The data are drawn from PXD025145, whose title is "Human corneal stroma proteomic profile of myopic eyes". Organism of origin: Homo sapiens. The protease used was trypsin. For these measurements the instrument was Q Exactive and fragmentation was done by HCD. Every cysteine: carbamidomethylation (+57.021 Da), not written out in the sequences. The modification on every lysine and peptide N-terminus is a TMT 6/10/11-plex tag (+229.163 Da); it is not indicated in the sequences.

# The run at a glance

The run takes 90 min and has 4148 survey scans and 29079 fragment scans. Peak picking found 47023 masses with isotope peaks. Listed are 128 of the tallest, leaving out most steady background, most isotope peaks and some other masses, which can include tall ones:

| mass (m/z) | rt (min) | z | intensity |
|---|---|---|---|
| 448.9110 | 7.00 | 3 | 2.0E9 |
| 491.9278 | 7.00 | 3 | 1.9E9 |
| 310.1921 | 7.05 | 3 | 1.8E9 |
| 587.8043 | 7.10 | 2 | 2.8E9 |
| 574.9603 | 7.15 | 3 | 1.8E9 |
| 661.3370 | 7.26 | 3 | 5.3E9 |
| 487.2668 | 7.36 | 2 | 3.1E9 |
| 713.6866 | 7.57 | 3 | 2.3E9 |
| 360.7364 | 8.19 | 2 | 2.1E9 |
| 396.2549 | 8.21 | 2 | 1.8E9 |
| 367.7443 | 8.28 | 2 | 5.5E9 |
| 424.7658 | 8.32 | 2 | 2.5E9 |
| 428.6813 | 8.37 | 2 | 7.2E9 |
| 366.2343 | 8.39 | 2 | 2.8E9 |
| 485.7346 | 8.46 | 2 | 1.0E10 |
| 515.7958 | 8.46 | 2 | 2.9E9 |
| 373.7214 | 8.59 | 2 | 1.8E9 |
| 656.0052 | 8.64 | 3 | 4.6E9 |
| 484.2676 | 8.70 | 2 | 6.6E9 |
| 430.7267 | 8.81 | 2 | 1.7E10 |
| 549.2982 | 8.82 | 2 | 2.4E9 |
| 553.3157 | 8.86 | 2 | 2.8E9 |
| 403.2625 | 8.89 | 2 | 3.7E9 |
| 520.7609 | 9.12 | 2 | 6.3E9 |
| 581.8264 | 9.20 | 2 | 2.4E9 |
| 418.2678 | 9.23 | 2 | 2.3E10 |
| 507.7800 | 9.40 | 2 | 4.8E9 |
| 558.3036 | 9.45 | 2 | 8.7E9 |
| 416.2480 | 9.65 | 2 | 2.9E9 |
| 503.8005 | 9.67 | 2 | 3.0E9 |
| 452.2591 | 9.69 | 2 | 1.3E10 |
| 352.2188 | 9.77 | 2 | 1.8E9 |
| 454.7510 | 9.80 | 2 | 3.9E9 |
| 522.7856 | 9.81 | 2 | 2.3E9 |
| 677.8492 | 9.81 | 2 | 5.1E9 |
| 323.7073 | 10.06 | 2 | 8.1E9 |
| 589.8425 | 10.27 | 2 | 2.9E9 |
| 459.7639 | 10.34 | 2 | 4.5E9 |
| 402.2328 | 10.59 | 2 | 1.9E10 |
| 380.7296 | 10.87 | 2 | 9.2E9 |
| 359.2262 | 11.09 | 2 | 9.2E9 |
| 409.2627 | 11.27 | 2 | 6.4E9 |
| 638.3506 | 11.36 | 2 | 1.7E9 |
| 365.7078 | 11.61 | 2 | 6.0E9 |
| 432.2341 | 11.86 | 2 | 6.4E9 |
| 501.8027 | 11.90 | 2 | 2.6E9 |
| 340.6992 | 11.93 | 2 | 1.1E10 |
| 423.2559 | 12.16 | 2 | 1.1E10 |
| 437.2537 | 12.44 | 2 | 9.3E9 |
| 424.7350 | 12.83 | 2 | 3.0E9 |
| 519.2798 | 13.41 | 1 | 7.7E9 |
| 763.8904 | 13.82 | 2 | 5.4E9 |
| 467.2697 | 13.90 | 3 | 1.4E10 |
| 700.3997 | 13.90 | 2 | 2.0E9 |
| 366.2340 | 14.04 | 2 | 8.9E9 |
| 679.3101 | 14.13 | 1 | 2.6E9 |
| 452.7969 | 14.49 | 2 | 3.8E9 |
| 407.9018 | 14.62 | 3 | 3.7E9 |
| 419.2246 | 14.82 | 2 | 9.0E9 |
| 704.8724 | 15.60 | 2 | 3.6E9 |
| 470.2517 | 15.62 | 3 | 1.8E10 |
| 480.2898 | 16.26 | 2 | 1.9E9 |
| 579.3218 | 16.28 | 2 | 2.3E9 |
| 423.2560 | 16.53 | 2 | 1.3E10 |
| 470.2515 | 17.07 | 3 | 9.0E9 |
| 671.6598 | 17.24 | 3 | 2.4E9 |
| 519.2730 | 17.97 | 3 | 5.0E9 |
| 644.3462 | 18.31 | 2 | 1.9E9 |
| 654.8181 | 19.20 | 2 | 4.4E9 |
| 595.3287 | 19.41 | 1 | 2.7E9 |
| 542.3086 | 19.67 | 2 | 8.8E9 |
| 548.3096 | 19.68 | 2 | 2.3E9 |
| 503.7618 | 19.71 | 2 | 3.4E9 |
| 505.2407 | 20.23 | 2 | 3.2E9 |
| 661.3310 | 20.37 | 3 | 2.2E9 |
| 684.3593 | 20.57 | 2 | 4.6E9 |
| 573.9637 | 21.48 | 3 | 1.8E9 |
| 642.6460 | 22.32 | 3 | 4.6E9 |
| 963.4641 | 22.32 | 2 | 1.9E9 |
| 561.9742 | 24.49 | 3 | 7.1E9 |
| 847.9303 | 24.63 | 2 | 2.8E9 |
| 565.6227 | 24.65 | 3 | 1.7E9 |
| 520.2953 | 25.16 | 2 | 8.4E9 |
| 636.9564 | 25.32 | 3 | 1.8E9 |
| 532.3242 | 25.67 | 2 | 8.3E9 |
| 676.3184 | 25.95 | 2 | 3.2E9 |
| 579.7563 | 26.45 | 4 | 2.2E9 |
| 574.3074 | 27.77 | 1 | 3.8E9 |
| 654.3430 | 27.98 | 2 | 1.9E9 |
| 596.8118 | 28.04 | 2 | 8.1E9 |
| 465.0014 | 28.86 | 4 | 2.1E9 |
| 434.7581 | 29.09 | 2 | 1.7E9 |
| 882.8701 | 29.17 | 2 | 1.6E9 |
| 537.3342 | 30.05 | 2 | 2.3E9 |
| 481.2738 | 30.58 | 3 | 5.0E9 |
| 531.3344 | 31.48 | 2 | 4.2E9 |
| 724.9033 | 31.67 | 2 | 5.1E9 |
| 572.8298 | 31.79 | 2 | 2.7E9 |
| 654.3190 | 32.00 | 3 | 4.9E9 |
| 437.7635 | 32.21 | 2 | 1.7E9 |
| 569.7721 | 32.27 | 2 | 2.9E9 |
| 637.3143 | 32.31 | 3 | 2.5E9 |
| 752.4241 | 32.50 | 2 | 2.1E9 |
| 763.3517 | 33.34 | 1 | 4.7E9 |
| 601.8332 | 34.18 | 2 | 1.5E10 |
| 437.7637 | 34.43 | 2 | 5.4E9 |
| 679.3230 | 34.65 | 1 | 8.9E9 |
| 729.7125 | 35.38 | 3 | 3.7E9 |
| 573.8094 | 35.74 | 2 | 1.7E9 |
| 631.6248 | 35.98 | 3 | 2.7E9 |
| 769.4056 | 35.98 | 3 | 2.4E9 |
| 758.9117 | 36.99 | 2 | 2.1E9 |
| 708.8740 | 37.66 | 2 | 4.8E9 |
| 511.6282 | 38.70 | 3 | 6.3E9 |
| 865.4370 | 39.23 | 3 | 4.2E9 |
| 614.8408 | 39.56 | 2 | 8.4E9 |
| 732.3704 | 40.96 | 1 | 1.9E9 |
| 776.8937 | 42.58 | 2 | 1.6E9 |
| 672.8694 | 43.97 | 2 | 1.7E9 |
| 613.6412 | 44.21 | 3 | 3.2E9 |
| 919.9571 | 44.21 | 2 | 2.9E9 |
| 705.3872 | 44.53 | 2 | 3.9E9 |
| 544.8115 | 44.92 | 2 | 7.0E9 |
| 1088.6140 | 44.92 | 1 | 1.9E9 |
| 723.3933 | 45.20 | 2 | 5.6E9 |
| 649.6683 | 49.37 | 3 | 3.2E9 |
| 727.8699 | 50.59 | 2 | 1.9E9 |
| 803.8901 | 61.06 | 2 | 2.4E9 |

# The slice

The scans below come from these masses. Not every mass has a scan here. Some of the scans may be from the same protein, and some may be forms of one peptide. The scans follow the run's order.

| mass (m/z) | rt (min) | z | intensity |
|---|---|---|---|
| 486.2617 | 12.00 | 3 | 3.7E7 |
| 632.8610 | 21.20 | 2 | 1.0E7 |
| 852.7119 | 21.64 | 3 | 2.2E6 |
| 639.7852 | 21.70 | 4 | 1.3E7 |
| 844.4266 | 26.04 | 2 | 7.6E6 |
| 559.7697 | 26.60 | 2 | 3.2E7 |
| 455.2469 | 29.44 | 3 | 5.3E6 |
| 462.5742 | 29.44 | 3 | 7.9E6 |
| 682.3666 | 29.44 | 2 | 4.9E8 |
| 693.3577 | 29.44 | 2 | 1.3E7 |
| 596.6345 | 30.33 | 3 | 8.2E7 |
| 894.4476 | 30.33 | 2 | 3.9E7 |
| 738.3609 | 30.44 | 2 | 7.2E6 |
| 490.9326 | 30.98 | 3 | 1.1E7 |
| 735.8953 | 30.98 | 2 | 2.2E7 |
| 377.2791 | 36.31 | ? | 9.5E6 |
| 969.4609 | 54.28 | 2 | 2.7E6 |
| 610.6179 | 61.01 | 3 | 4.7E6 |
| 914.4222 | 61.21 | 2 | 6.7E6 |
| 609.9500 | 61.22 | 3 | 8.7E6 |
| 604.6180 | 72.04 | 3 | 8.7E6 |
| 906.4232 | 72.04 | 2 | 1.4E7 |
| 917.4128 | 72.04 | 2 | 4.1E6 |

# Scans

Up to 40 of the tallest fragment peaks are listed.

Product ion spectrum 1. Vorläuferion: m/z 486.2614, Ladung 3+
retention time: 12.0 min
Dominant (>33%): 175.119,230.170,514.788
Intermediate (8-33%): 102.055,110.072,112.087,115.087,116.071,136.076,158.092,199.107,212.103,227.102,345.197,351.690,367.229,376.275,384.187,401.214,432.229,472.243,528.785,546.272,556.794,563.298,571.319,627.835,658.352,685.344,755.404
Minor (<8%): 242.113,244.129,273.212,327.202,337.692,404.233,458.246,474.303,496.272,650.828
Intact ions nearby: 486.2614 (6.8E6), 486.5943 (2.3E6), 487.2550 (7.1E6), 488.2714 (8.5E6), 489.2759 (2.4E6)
First choice: DSNRPSGIPER
Match confidence: very high
Competing matches: nothing close
Protein: Immunoglobulin lambda variable 3-9 (IGLV3-9, A0A075B6K5) (or a close relative)
Fragment ions:
  102.055 imm. E
  112.087 imm. R-NH3
  158.092 y_1-NH3
  175.119 y_1
  199.107 int. PE-CO
  227.102 int. PE
  230.170 intact tag
  242.113 int. PSG
  345.197 b_1
  351.690 b_4++
  384.187 y_3-NH3
  401.214 y_3
  404.233 a_2
  432.229 b_2
  472.243 b_7++
  528.785 b_8++
  546.272 b_3
  556.794 y_10++
  571.319 y_5
  658.352 y_6
  685.344 b_4-NH3
  755.404 y_7

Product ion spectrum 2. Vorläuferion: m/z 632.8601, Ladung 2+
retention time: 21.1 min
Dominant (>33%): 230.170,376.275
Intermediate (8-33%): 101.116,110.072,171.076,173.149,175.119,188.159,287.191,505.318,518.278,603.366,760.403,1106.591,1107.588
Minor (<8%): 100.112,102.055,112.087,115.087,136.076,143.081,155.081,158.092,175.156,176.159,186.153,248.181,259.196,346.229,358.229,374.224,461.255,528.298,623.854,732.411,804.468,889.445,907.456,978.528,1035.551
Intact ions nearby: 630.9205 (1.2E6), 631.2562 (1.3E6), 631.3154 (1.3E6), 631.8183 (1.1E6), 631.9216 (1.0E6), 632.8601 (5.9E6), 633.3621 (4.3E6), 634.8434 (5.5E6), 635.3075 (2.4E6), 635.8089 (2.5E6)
First choice: GSSGLEEK
Match confidence: very high
Competing matches: nothing close
Protein: Complement component C6 (C6, P13671)
Fragment ions:
  102.055 imm. E
  230.170 intact tag
  259.196 a_1
  287.191 b_1
  346.229 a_2
  374.224 b_2
  376.275 y_1
  461.255 b_3
  505.318 y_2
  518.278 b_4
  623.854 precursor-H2O++
  732.411 a_6
  760.403 b_6
  804.468 y_5
  889.445 b_7
  978.528 y_7

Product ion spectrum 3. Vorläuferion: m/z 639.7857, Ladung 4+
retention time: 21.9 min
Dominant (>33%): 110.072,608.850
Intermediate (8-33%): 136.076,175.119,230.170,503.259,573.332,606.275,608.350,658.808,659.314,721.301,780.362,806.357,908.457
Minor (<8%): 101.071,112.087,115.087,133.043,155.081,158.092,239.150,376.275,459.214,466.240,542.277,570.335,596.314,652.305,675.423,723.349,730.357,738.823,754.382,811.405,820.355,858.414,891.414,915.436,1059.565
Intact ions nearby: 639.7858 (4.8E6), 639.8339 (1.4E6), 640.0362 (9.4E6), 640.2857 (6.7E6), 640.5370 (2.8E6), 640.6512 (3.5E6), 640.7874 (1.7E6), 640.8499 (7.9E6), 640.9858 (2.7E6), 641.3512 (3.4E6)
First choice: CTDDVRPQDCYHGAGEQYR
Match confidence: very high
Competing matches: nothing close
Protein: Hepatocyte growth factor-like protein (MST1, P26927) (or a close relative)
Fragment ions:
  101.071 imm. Q
  110.072 imm. H
  112.087 imm. R-NH3
  133.043 imm. C(cam)
  136.076 imm. Y
  158.092 y_1-NH3
  175.119 y_1
  230.170 intact tag
  459.214 y_8++
  466.240 y_3
  606.275 b_3
  652.305 y_5
  658.808 b_9++
  659.314 b_9++ isotope
  721.301 b_4
  738.823 b_10++
  780.362 y_7

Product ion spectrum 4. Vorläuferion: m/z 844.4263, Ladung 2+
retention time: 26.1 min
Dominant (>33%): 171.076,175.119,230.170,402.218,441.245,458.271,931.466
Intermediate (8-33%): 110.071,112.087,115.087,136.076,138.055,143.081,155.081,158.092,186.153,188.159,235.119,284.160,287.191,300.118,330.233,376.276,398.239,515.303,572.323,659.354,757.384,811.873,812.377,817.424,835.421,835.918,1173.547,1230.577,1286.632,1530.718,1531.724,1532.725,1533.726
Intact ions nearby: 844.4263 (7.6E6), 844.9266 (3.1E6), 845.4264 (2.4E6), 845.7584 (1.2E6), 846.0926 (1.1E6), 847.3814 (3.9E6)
First choice: GDLGSTGNP[Oxidation]GEP[Oxidation]GLR
Match confidence: moderate
Competing matches: nothing close
Protein: Collagen alpha-3(IV) chain (COL4A3, Q01955), if the peptide is right
Fragment ions:
  112.087 imm. R-NH3
  143.081 int. P[Oxidation]G-CO
  158.092 y_1-NH3
  171.076 int. P[Oxidation]G
  175.119 y_1
  230.170 intact tag
  284.160 int. P[Oxidation]GL
  287.191 b_1
  300.118 int. P[Oxidation]GE
  402.218 b_2
  441.245 y_4-NH3
  458.271 y_4
  515.303 b_3
  572.323 b_4
  659.354 b_5
  757.384 y_7
  817.424 b_7
  835.421 precursor-H2O++
  835.918 precursor-NH3++
  931.466 b_8
  1173.547 y_12
  1230.577 b_11
  1286.632 y_13

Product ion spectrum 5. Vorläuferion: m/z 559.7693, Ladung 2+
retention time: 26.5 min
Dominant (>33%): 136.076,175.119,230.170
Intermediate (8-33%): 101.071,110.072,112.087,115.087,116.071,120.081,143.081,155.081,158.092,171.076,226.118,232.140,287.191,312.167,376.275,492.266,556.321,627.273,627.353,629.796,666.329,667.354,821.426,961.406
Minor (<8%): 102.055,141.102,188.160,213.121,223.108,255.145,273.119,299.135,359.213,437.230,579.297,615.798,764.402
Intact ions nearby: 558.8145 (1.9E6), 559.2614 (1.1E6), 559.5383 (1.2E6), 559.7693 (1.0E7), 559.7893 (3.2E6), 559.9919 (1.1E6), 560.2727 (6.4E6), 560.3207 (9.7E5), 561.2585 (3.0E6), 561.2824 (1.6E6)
First choice: FDSSYDR
Match confidence: high
Competing matches: nothing close
Protein: Peptidyl-prolyl cis-trans isomerase FKBP9 (FKBP9, O95302) (or a close relative)
Fragment ions:
  112.087 imm. R-NH3
  120.081 imm. F
  136.076 imm. Y
  158.092 y_1-NH3
  175.119 y_1
  230.170 intact tag
  273.119 y_2-NH3
  492.266 b_2
  579.297 b_3
  627.273 y_5
  666.329 b_4

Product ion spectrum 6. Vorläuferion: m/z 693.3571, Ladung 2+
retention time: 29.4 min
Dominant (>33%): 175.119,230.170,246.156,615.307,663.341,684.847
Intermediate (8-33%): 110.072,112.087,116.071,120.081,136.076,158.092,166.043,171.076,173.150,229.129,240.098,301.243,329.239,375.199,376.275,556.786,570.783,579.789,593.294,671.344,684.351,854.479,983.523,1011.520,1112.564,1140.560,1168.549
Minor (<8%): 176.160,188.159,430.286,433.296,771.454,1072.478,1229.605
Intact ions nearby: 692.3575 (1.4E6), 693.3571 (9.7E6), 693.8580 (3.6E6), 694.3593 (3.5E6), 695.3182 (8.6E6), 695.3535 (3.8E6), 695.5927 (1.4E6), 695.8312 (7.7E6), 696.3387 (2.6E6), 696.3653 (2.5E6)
First choice: VTLTSEEEAR plus a sodium ion in place of a proton (+21.982 Da), site not determined
Match confidence: high
Competing matches: nothing close
Protein: L-lactate dehydrogenase A chain (LDHA, P00338)
Fragment ions:
  112.087 imm. R-NH3
  158.092 y_1-NH3
  175.119 y_1
  229.129 y_2-NH3
  230.170 intact tag
  246.156 y_2
  301.243 a_1
  329.239 b_1
  375.199 y_3
  430.286 b_2
  684.351 precursor-H2O++
  684.847 precursor-NH3++
  983.523 a_7
  1011.520 b_7
  1112.564 a_8
  1140.560 b_8

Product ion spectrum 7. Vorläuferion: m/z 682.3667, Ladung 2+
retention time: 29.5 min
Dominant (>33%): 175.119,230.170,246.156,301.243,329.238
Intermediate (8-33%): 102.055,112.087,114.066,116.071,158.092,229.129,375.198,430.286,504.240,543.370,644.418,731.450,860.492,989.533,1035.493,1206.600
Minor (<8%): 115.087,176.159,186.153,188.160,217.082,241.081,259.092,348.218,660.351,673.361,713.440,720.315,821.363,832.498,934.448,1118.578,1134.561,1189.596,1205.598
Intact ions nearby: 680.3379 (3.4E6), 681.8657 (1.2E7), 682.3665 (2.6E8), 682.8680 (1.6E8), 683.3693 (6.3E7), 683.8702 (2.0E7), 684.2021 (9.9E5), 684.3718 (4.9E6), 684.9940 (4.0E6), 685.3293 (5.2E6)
Compared with scan 6, this peptide measures about 21.98 Da lighter. Recurring here: that scan's b_1, b_2, y_1, y_2 and y_3. Shifted by that mass: that scan's b_7 to 989.533, b_8 to 1118.578.
First choice: VTLTSEEEAR
Match confidence: very high
Competing matches: nothing close
Protein: L-lactate dehydrogenase A chain (LDHA, P00338)
Fragment ions:
  102.055 imm. E
  112.087 imm. R-NH3
  158.092 y_1-NH3
  175.119 y_1
  217.082 int. SE
  229.129 y_2-NH3
  230.170 intact tag
  241.081 int. EE-H2O
  246.156 y_2
  259.092 int. EE
  301.243 a_1
  329.238 b_1
  375.198 y_3
  430.286 b_2
  504.240 y_4
  543.370 b_3
  644.418 b_4
  673.361 precursor-H2O++
  713.440 b_5-H2O
  720.315 y_6
  731.450 b_5
  821.363 y_7
  832.498 a_6
  860.492 b_6
  934.448 y_8
  989.533 b_7
  1035.493 y_9
  1118.578 b_8

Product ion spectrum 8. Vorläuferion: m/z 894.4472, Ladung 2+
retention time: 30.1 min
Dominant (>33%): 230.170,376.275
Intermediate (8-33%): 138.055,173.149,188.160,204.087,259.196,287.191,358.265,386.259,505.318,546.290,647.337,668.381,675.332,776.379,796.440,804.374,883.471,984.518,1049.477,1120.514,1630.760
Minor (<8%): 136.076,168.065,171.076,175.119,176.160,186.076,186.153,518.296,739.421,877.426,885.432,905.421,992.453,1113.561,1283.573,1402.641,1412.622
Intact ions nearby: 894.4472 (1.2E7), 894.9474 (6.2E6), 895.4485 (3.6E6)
First choice: GVCEETSGAYEK
Match confidence: very high
Competing matches: nothing close
Protein: Protein AMBP (AMBP, P02760)
Fragment ions:
  136.076 imm. Y
  230.170 intact tag
  259.196 a_1
  287.191 b_1
  358.265 a_2
  376.275 y_1
  386.259 b_2
  505.318 y_2
  518.296 a_3
  546.290 b_3
  647.337 a_4
  668.381 y_3
  675.332 b_4
  739.421 y_4
  776.379 a_5
  796.440 y_5
  804.374 b_5
  877.426 a_6
  883.471 y_6
  905.421 b_6
  984.518 y_7
  992.453 b_7
  1049.477 b_8
  1113.561 y_8
  1120.514 b_9
  1283.573 b_10
  1402.641 y_10
  1412.622 b_11

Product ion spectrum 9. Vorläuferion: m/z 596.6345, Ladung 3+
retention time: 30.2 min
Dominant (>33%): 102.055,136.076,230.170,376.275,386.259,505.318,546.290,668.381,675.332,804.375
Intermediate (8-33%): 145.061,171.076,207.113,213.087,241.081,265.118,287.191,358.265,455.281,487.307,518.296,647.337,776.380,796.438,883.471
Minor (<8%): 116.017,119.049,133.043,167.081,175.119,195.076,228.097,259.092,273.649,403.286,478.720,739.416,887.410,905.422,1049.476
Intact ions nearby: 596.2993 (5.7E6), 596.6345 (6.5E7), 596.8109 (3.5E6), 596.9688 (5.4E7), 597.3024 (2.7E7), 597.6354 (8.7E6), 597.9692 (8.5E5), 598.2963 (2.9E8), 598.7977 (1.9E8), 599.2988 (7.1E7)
Same neutral mass as scan 8, in a different charge state and at about the same time. The peaks in common include scan 8's b_6, b_8, y_1, y_2, y_3, y_4, y_5 and y_6.
First choice: GVCEETSGAYEK
Match confidence: very high
Competing matches: nothing close
Protein: Protein AMBP (AMBP, P02760)
Fragment ions:
  102.055 imm. E
  133.043 imm. C(cam)
  136.076 imm. Y
  145.061 int. SG
  230.170 intact tag
  241.081 int. EE-H2O
  259.092 int. EE
  287.191 b_1
  358.265 a_2
  376.275 y_1
  386.259 b_2
  487.307 y_2-H2O
  505.318 y_2
  518.296 a_3
  546.290 b_3
  647.337 a_4
  668.381 y_3
  675.332 b_4
  739.416 y_4
  776.380 a_5
  796.438 y_5
  804.375 b_5
  883.471 y_6
  887.410 b_6-H2O
  905.422 b_6
  1049.476 b_8

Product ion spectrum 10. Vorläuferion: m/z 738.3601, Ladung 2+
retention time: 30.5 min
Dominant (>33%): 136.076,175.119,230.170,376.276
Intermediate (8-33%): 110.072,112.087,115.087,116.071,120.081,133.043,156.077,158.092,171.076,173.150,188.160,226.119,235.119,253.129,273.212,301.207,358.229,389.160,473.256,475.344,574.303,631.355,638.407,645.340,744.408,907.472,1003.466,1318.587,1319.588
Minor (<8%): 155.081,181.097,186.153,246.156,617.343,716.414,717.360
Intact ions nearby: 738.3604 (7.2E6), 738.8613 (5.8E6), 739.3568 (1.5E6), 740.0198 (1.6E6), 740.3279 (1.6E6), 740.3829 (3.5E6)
First choice: AGDTAVYYCAR
Match confidence: very high
Competing matches: nothing close
Protein: Immunoglobulin heavy variable 3-13 (IGHV3-13, P01766)
Fragment ions:
  112.087 imm. R-NH3
  133.043 imm. C(cam)
  136.076 imm. Y
  158.092 y_1-NH3
  175.119 y_1
  230.170 intact tag
  246.156 y_2
  273.212 a_1
  301.207 b_1
  358.229 b_2
  389.160 y_3-NH3
  473.256 b_3
  574.303 b_4
  617.343 a_5
  645.340 b_5
  716.414 a_6
  744.408 b_6
  907.472 b_7
  1003.466 y_8

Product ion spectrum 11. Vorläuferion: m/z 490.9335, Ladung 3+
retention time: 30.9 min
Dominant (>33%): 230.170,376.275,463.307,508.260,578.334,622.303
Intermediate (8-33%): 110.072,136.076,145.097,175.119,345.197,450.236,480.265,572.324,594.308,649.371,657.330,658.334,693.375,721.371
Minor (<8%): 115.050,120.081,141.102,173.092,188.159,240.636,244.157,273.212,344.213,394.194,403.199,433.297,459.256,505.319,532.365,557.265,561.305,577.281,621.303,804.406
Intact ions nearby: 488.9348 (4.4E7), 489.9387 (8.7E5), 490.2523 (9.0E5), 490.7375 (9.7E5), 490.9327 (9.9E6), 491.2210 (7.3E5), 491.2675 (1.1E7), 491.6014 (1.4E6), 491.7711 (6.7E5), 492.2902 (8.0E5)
First choice: DYNVTAN[Deamidated]SK
Match confidence: very high
Competing matches: nothing close
Protein: L-lactate dehydrogenase A chain (LDHA, P00338)
Fragment ions:
  136.076 imm. Y
  145.097 int. TA-CO
  173.092 int. TA
  230.170 intact tag
  345.197 b_1
  376.275 y_1
  463.307 y_2
  480.265 a_2
  508.260 b_2
  561.305 y_3-NH3
  578.334 y_3
  594.308 a_3
  622.303 b_3
  649.371 y_4
  693.375 a_4
  721.371 b_4
  804.406 b_5-H2O

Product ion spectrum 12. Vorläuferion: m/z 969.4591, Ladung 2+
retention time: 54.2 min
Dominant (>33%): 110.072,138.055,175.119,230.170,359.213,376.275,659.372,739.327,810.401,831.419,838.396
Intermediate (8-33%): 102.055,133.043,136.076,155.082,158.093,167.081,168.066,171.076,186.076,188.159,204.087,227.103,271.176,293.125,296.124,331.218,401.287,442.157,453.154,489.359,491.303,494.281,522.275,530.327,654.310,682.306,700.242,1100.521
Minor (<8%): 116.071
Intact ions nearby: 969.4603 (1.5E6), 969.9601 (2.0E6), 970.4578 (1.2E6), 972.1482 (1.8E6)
First choice: EYCGVPGDGDEELLR
Match confidence: very high
Competing matches: nothing close
Protein: Protein AMBP (AMBP, P02760)
Fragment ions:
  102.055 imm. E
  133.043 imm. C(cam)
  136.076 imm. Y
  155.082 int. PG
  158.093 y_1-NH3
  175.119 y_1
  230.170 intact tag
  271.176 y_2-NH3
  331.218 a_1
  359.213 b_1
  401.287 y_3
  442.157 int. PGDGD
  494.281 a_2
  522.275 b_2
  530.327 y_4
  654.310 a_3
  659.372 y_5
  682.306 b_3
  739.327 b_4
  810.401 a_5
  831.419 y_7
  838.396 b_5
  1100.521 y_10

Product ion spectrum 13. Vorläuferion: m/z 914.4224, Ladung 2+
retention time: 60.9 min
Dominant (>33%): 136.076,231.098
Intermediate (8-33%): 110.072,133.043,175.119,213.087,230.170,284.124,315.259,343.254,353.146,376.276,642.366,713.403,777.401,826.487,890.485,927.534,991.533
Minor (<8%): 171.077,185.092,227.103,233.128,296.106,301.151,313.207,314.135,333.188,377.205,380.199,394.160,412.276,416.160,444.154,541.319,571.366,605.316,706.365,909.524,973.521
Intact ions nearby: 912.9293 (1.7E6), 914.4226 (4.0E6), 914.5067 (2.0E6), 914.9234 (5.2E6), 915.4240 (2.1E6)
First choice: M[Oxidation]VETALTPDACYPD
Match confidence: very high
Competing matches: nothing close
Protein: Immunoglobulin J chain (JCHAIN, P01591)
Fragment ions:
  133.043 imm. C(cam)
  136.076 imm. Y
  213.087 y_2-H2O
  230.170 intact tag
  231.098 y_2
  284.124 int. PDA
  314.135 int. TPD
  377.205 b_1
  394.160 y_3
  412.276 b_2-CH4SO
  444.154 int. PDAC
  541.319 b_3-CH4SO
  605.316 b_3
  642.366 b_4-CH4SO
  706.365 b_4
  713.403 b_5-CH4SO
  777.401 b_5
  826.487 b_6-CH4SO
  890.485 b_6
  927.534 b_7-CH4SO
  973.521 b_7-H2O
  991.533 b_7

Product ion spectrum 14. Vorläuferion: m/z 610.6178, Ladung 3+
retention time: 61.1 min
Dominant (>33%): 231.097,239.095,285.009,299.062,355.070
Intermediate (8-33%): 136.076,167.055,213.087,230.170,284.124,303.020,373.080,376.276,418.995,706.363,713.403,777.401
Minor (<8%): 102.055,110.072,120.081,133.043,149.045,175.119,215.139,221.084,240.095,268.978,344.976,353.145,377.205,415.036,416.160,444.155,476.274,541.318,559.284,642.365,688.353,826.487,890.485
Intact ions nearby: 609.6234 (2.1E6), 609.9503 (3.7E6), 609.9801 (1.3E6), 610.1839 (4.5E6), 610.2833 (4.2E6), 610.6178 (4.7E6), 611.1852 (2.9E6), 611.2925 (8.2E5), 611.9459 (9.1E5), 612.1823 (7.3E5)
First choice: M[Oxidation]VETALTPDACYPD via the M+2 peak
Match confidence: high
Competing matches: nothing close
Protein: Immunoglobulin J chain (JCHAIN, P01591)
Fragment ions:
  102.055 imm. E
  133.043 imm. C(cam)
  136.076 imm. Y
  213.087 y_2-H2O
  230.170 intact tag
  231.097 y_2
  284.124 int. PDA
  377.205 b_1
  444.155 int. PDAC
  476.274 b_2
  541.318 b_3-CH4SO
  642.365 b_4-CH4SO
  688.353 b_4-H2O
  706.363 b_4
  713.403 b_5-CH4SO
  777.401 b_5
  826.487 b_6-CH4SO
  890.485 b_6

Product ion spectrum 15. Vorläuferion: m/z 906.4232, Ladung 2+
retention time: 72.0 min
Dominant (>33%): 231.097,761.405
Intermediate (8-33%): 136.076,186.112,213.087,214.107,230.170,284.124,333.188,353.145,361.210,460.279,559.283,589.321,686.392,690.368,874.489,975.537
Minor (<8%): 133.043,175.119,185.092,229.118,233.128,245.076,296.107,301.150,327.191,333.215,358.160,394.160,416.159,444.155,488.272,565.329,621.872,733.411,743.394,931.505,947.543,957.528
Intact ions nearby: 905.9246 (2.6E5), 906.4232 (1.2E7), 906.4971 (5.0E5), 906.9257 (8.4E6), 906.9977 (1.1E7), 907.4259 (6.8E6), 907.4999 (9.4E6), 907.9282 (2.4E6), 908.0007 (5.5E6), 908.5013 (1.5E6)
Against scan 13, this peptide measures about 16.00 Da lighter. Recurring here: scan 13's y_2 and y_3. Shifted by that mass: that scan's b_1 to 361.210, b_3 to 589.321, b_4 to 690.368, b_5 to 761.405, b_6 to 874.489.
First choice: MVETALTPDACYPD
Match confidence: very high
Competing matches: nothing close
Protein: Immunoglobulin J chain (JCHAIN, P01591)
Fragment ions:
  133.043 imm. C(cam)
  136.076 imm. Y
  213.087 y_2-H2O
  229.118 int. VE
  230.170 intact tag
  231.097 y_2
  284.124 int. PDA
  333.215 a_1
  361.210 b_1
  394.160 y_3
  444.155 int. PDAC
  460.279 b_2
  589.321 b_3
  690.368 b_4
  733.411 a_5
  743.394 b_5-H2O
  761.405 b_5
  874.489 b_6
  947.543 a_7
  957.528 b_7-H2O
  975.537 b_7

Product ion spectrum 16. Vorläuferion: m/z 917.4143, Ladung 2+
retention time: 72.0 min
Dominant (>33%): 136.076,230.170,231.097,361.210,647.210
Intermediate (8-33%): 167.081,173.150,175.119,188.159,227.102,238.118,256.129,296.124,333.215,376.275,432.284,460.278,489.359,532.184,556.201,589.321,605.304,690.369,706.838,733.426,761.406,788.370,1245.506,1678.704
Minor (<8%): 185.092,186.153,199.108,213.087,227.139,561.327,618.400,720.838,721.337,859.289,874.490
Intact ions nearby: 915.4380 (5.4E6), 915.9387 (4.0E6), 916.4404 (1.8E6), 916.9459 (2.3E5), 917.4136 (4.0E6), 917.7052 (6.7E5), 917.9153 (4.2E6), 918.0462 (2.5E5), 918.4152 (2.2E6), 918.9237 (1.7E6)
Compared with scan 15, this peptide measures about 21.98 Da heavier. Shared peaks include that scan's b_1, b_2, b_3, b_4, b_5 and b_6.
First choice: MVETALTPDACYPD with a sodium ion in place of a proton (+21.982 Da); the site is not settled
Match confidence: high
Competing matches: nothing close
Protein: Immunoglobulin J chain (JCHAIN, P01591)
Fragment ions:
  136.076 imm. Y
  185.092 int. PD-CO
  199.108 int. TP
  213.087 int. PD
  230.170 intact tag
  231.097 int. ET
  333.215 a_1
  361.210 b_1
  432.284 a_2
  460.278 b_2
  561.327 a_3
  589.321 b_3
  647.210 y_5
  690.369 b_4
  761.406 b_5
  859.289 y_7
  874.490 b_6
  1245.506 y_11

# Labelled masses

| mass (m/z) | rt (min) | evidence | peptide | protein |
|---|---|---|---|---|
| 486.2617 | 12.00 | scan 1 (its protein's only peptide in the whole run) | DSNRPSGIPER | IGLV3-9 (or a close relative) (rests on one peptide) |
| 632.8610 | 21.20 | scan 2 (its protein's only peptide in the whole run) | GSSGLEEK | C6 (rests on one peptide) |
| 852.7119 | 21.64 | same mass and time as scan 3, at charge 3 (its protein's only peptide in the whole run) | CTDDVRPQDCYHGAGEQYR | MST1 (or a close relative) (rests on one peptide) |
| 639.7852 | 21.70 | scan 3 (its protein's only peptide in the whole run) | CTDDVRPQDCYHGAGEQYR | MST1 (or a close relative) (rests on one peptide) |
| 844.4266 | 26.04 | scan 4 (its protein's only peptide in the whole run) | GDLGSTGNP[Oxidation]GEP[Oxidation]GLR (uncertain) | COL4A3, if the peptide is right (rests on one peptide) |
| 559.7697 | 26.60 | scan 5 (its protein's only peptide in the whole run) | FDSSYDR | FKBP9 (or a close relative) (rests on one peptide) |
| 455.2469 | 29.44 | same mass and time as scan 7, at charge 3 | VTLTSEEEAR | LDHA |
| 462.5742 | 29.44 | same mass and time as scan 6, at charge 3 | VTLTSEEEAR + a sodium ion in place of a proton (+21.982 Da) (site open) | LDHA |
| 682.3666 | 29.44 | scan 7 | VTLTSEEEAR | LDHA |
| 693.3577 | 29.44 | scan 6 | VTLTSEEEAR plus a sodium ion in place of a proton (+21.982 Da), site not determined | LDHA |
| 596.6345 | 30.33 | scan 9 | GVCEETSGAYEK | AMBP |
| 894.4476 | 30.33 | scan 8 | GVCEETSGAYEK | AMBP |
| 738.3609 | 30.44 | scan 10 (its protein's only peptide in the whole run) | AGDTAVYYCAR | IGHV3-13 (rests on one peptide) |
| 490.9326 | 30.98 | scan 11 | DYNVTAN[Deamidated]SK | LDHA |
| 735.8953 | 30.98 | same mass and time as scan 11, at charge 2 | DYNVTAN[Deamidated]SK | LDHA |
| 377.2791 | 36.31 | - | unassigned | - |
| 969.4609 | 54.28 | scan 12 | EYCGVPGDGDEELLR | AMBP |
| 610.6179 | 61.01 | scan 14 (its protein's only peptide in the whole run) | M[Oxidation]VETALTPDACYPD via the M+2 peak | JCHAIN (rests on one peptide) |
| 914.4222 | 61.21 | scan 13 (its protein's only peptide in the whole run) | M[Oxidation]VETALTPDACYPD | JCHAIN (rests on one peptide) |
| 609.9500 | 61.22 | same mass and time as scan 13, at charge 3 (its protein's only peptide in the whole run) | M[Oxidation]VETALTPDACYPD | JCHAIN (rests on one peptide) |
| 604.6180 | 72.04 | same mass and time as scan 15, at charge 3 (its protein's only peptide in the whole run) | MVETALTPDACYPD | JCHAIN (rests on one peptide) |
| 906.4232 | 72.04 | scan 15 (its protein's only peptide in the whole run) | MVETALTPDACYPD | JCHAIN (rests on one peptide) |
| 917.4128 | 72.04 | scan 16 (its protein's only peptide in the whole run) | MVETALTPDACYPD with a sodium ion in place of a proton (+21.982 Da); the site is not settled | JCHAIN (rests on one peptide) |

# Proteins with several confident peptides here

- Scans 6, 7 and 11: 2 peptides of L-lactate dehydrogenase A chain (LDHA, P00338). These scans cover residues 82-90 and 306-315 of its 332 residues.
- Scans 8, 9 and 12: 2 peptides of Protein AMBP (AMBP, P02760). These scans cover residues 89-100 and 335-349 of its 352 residues.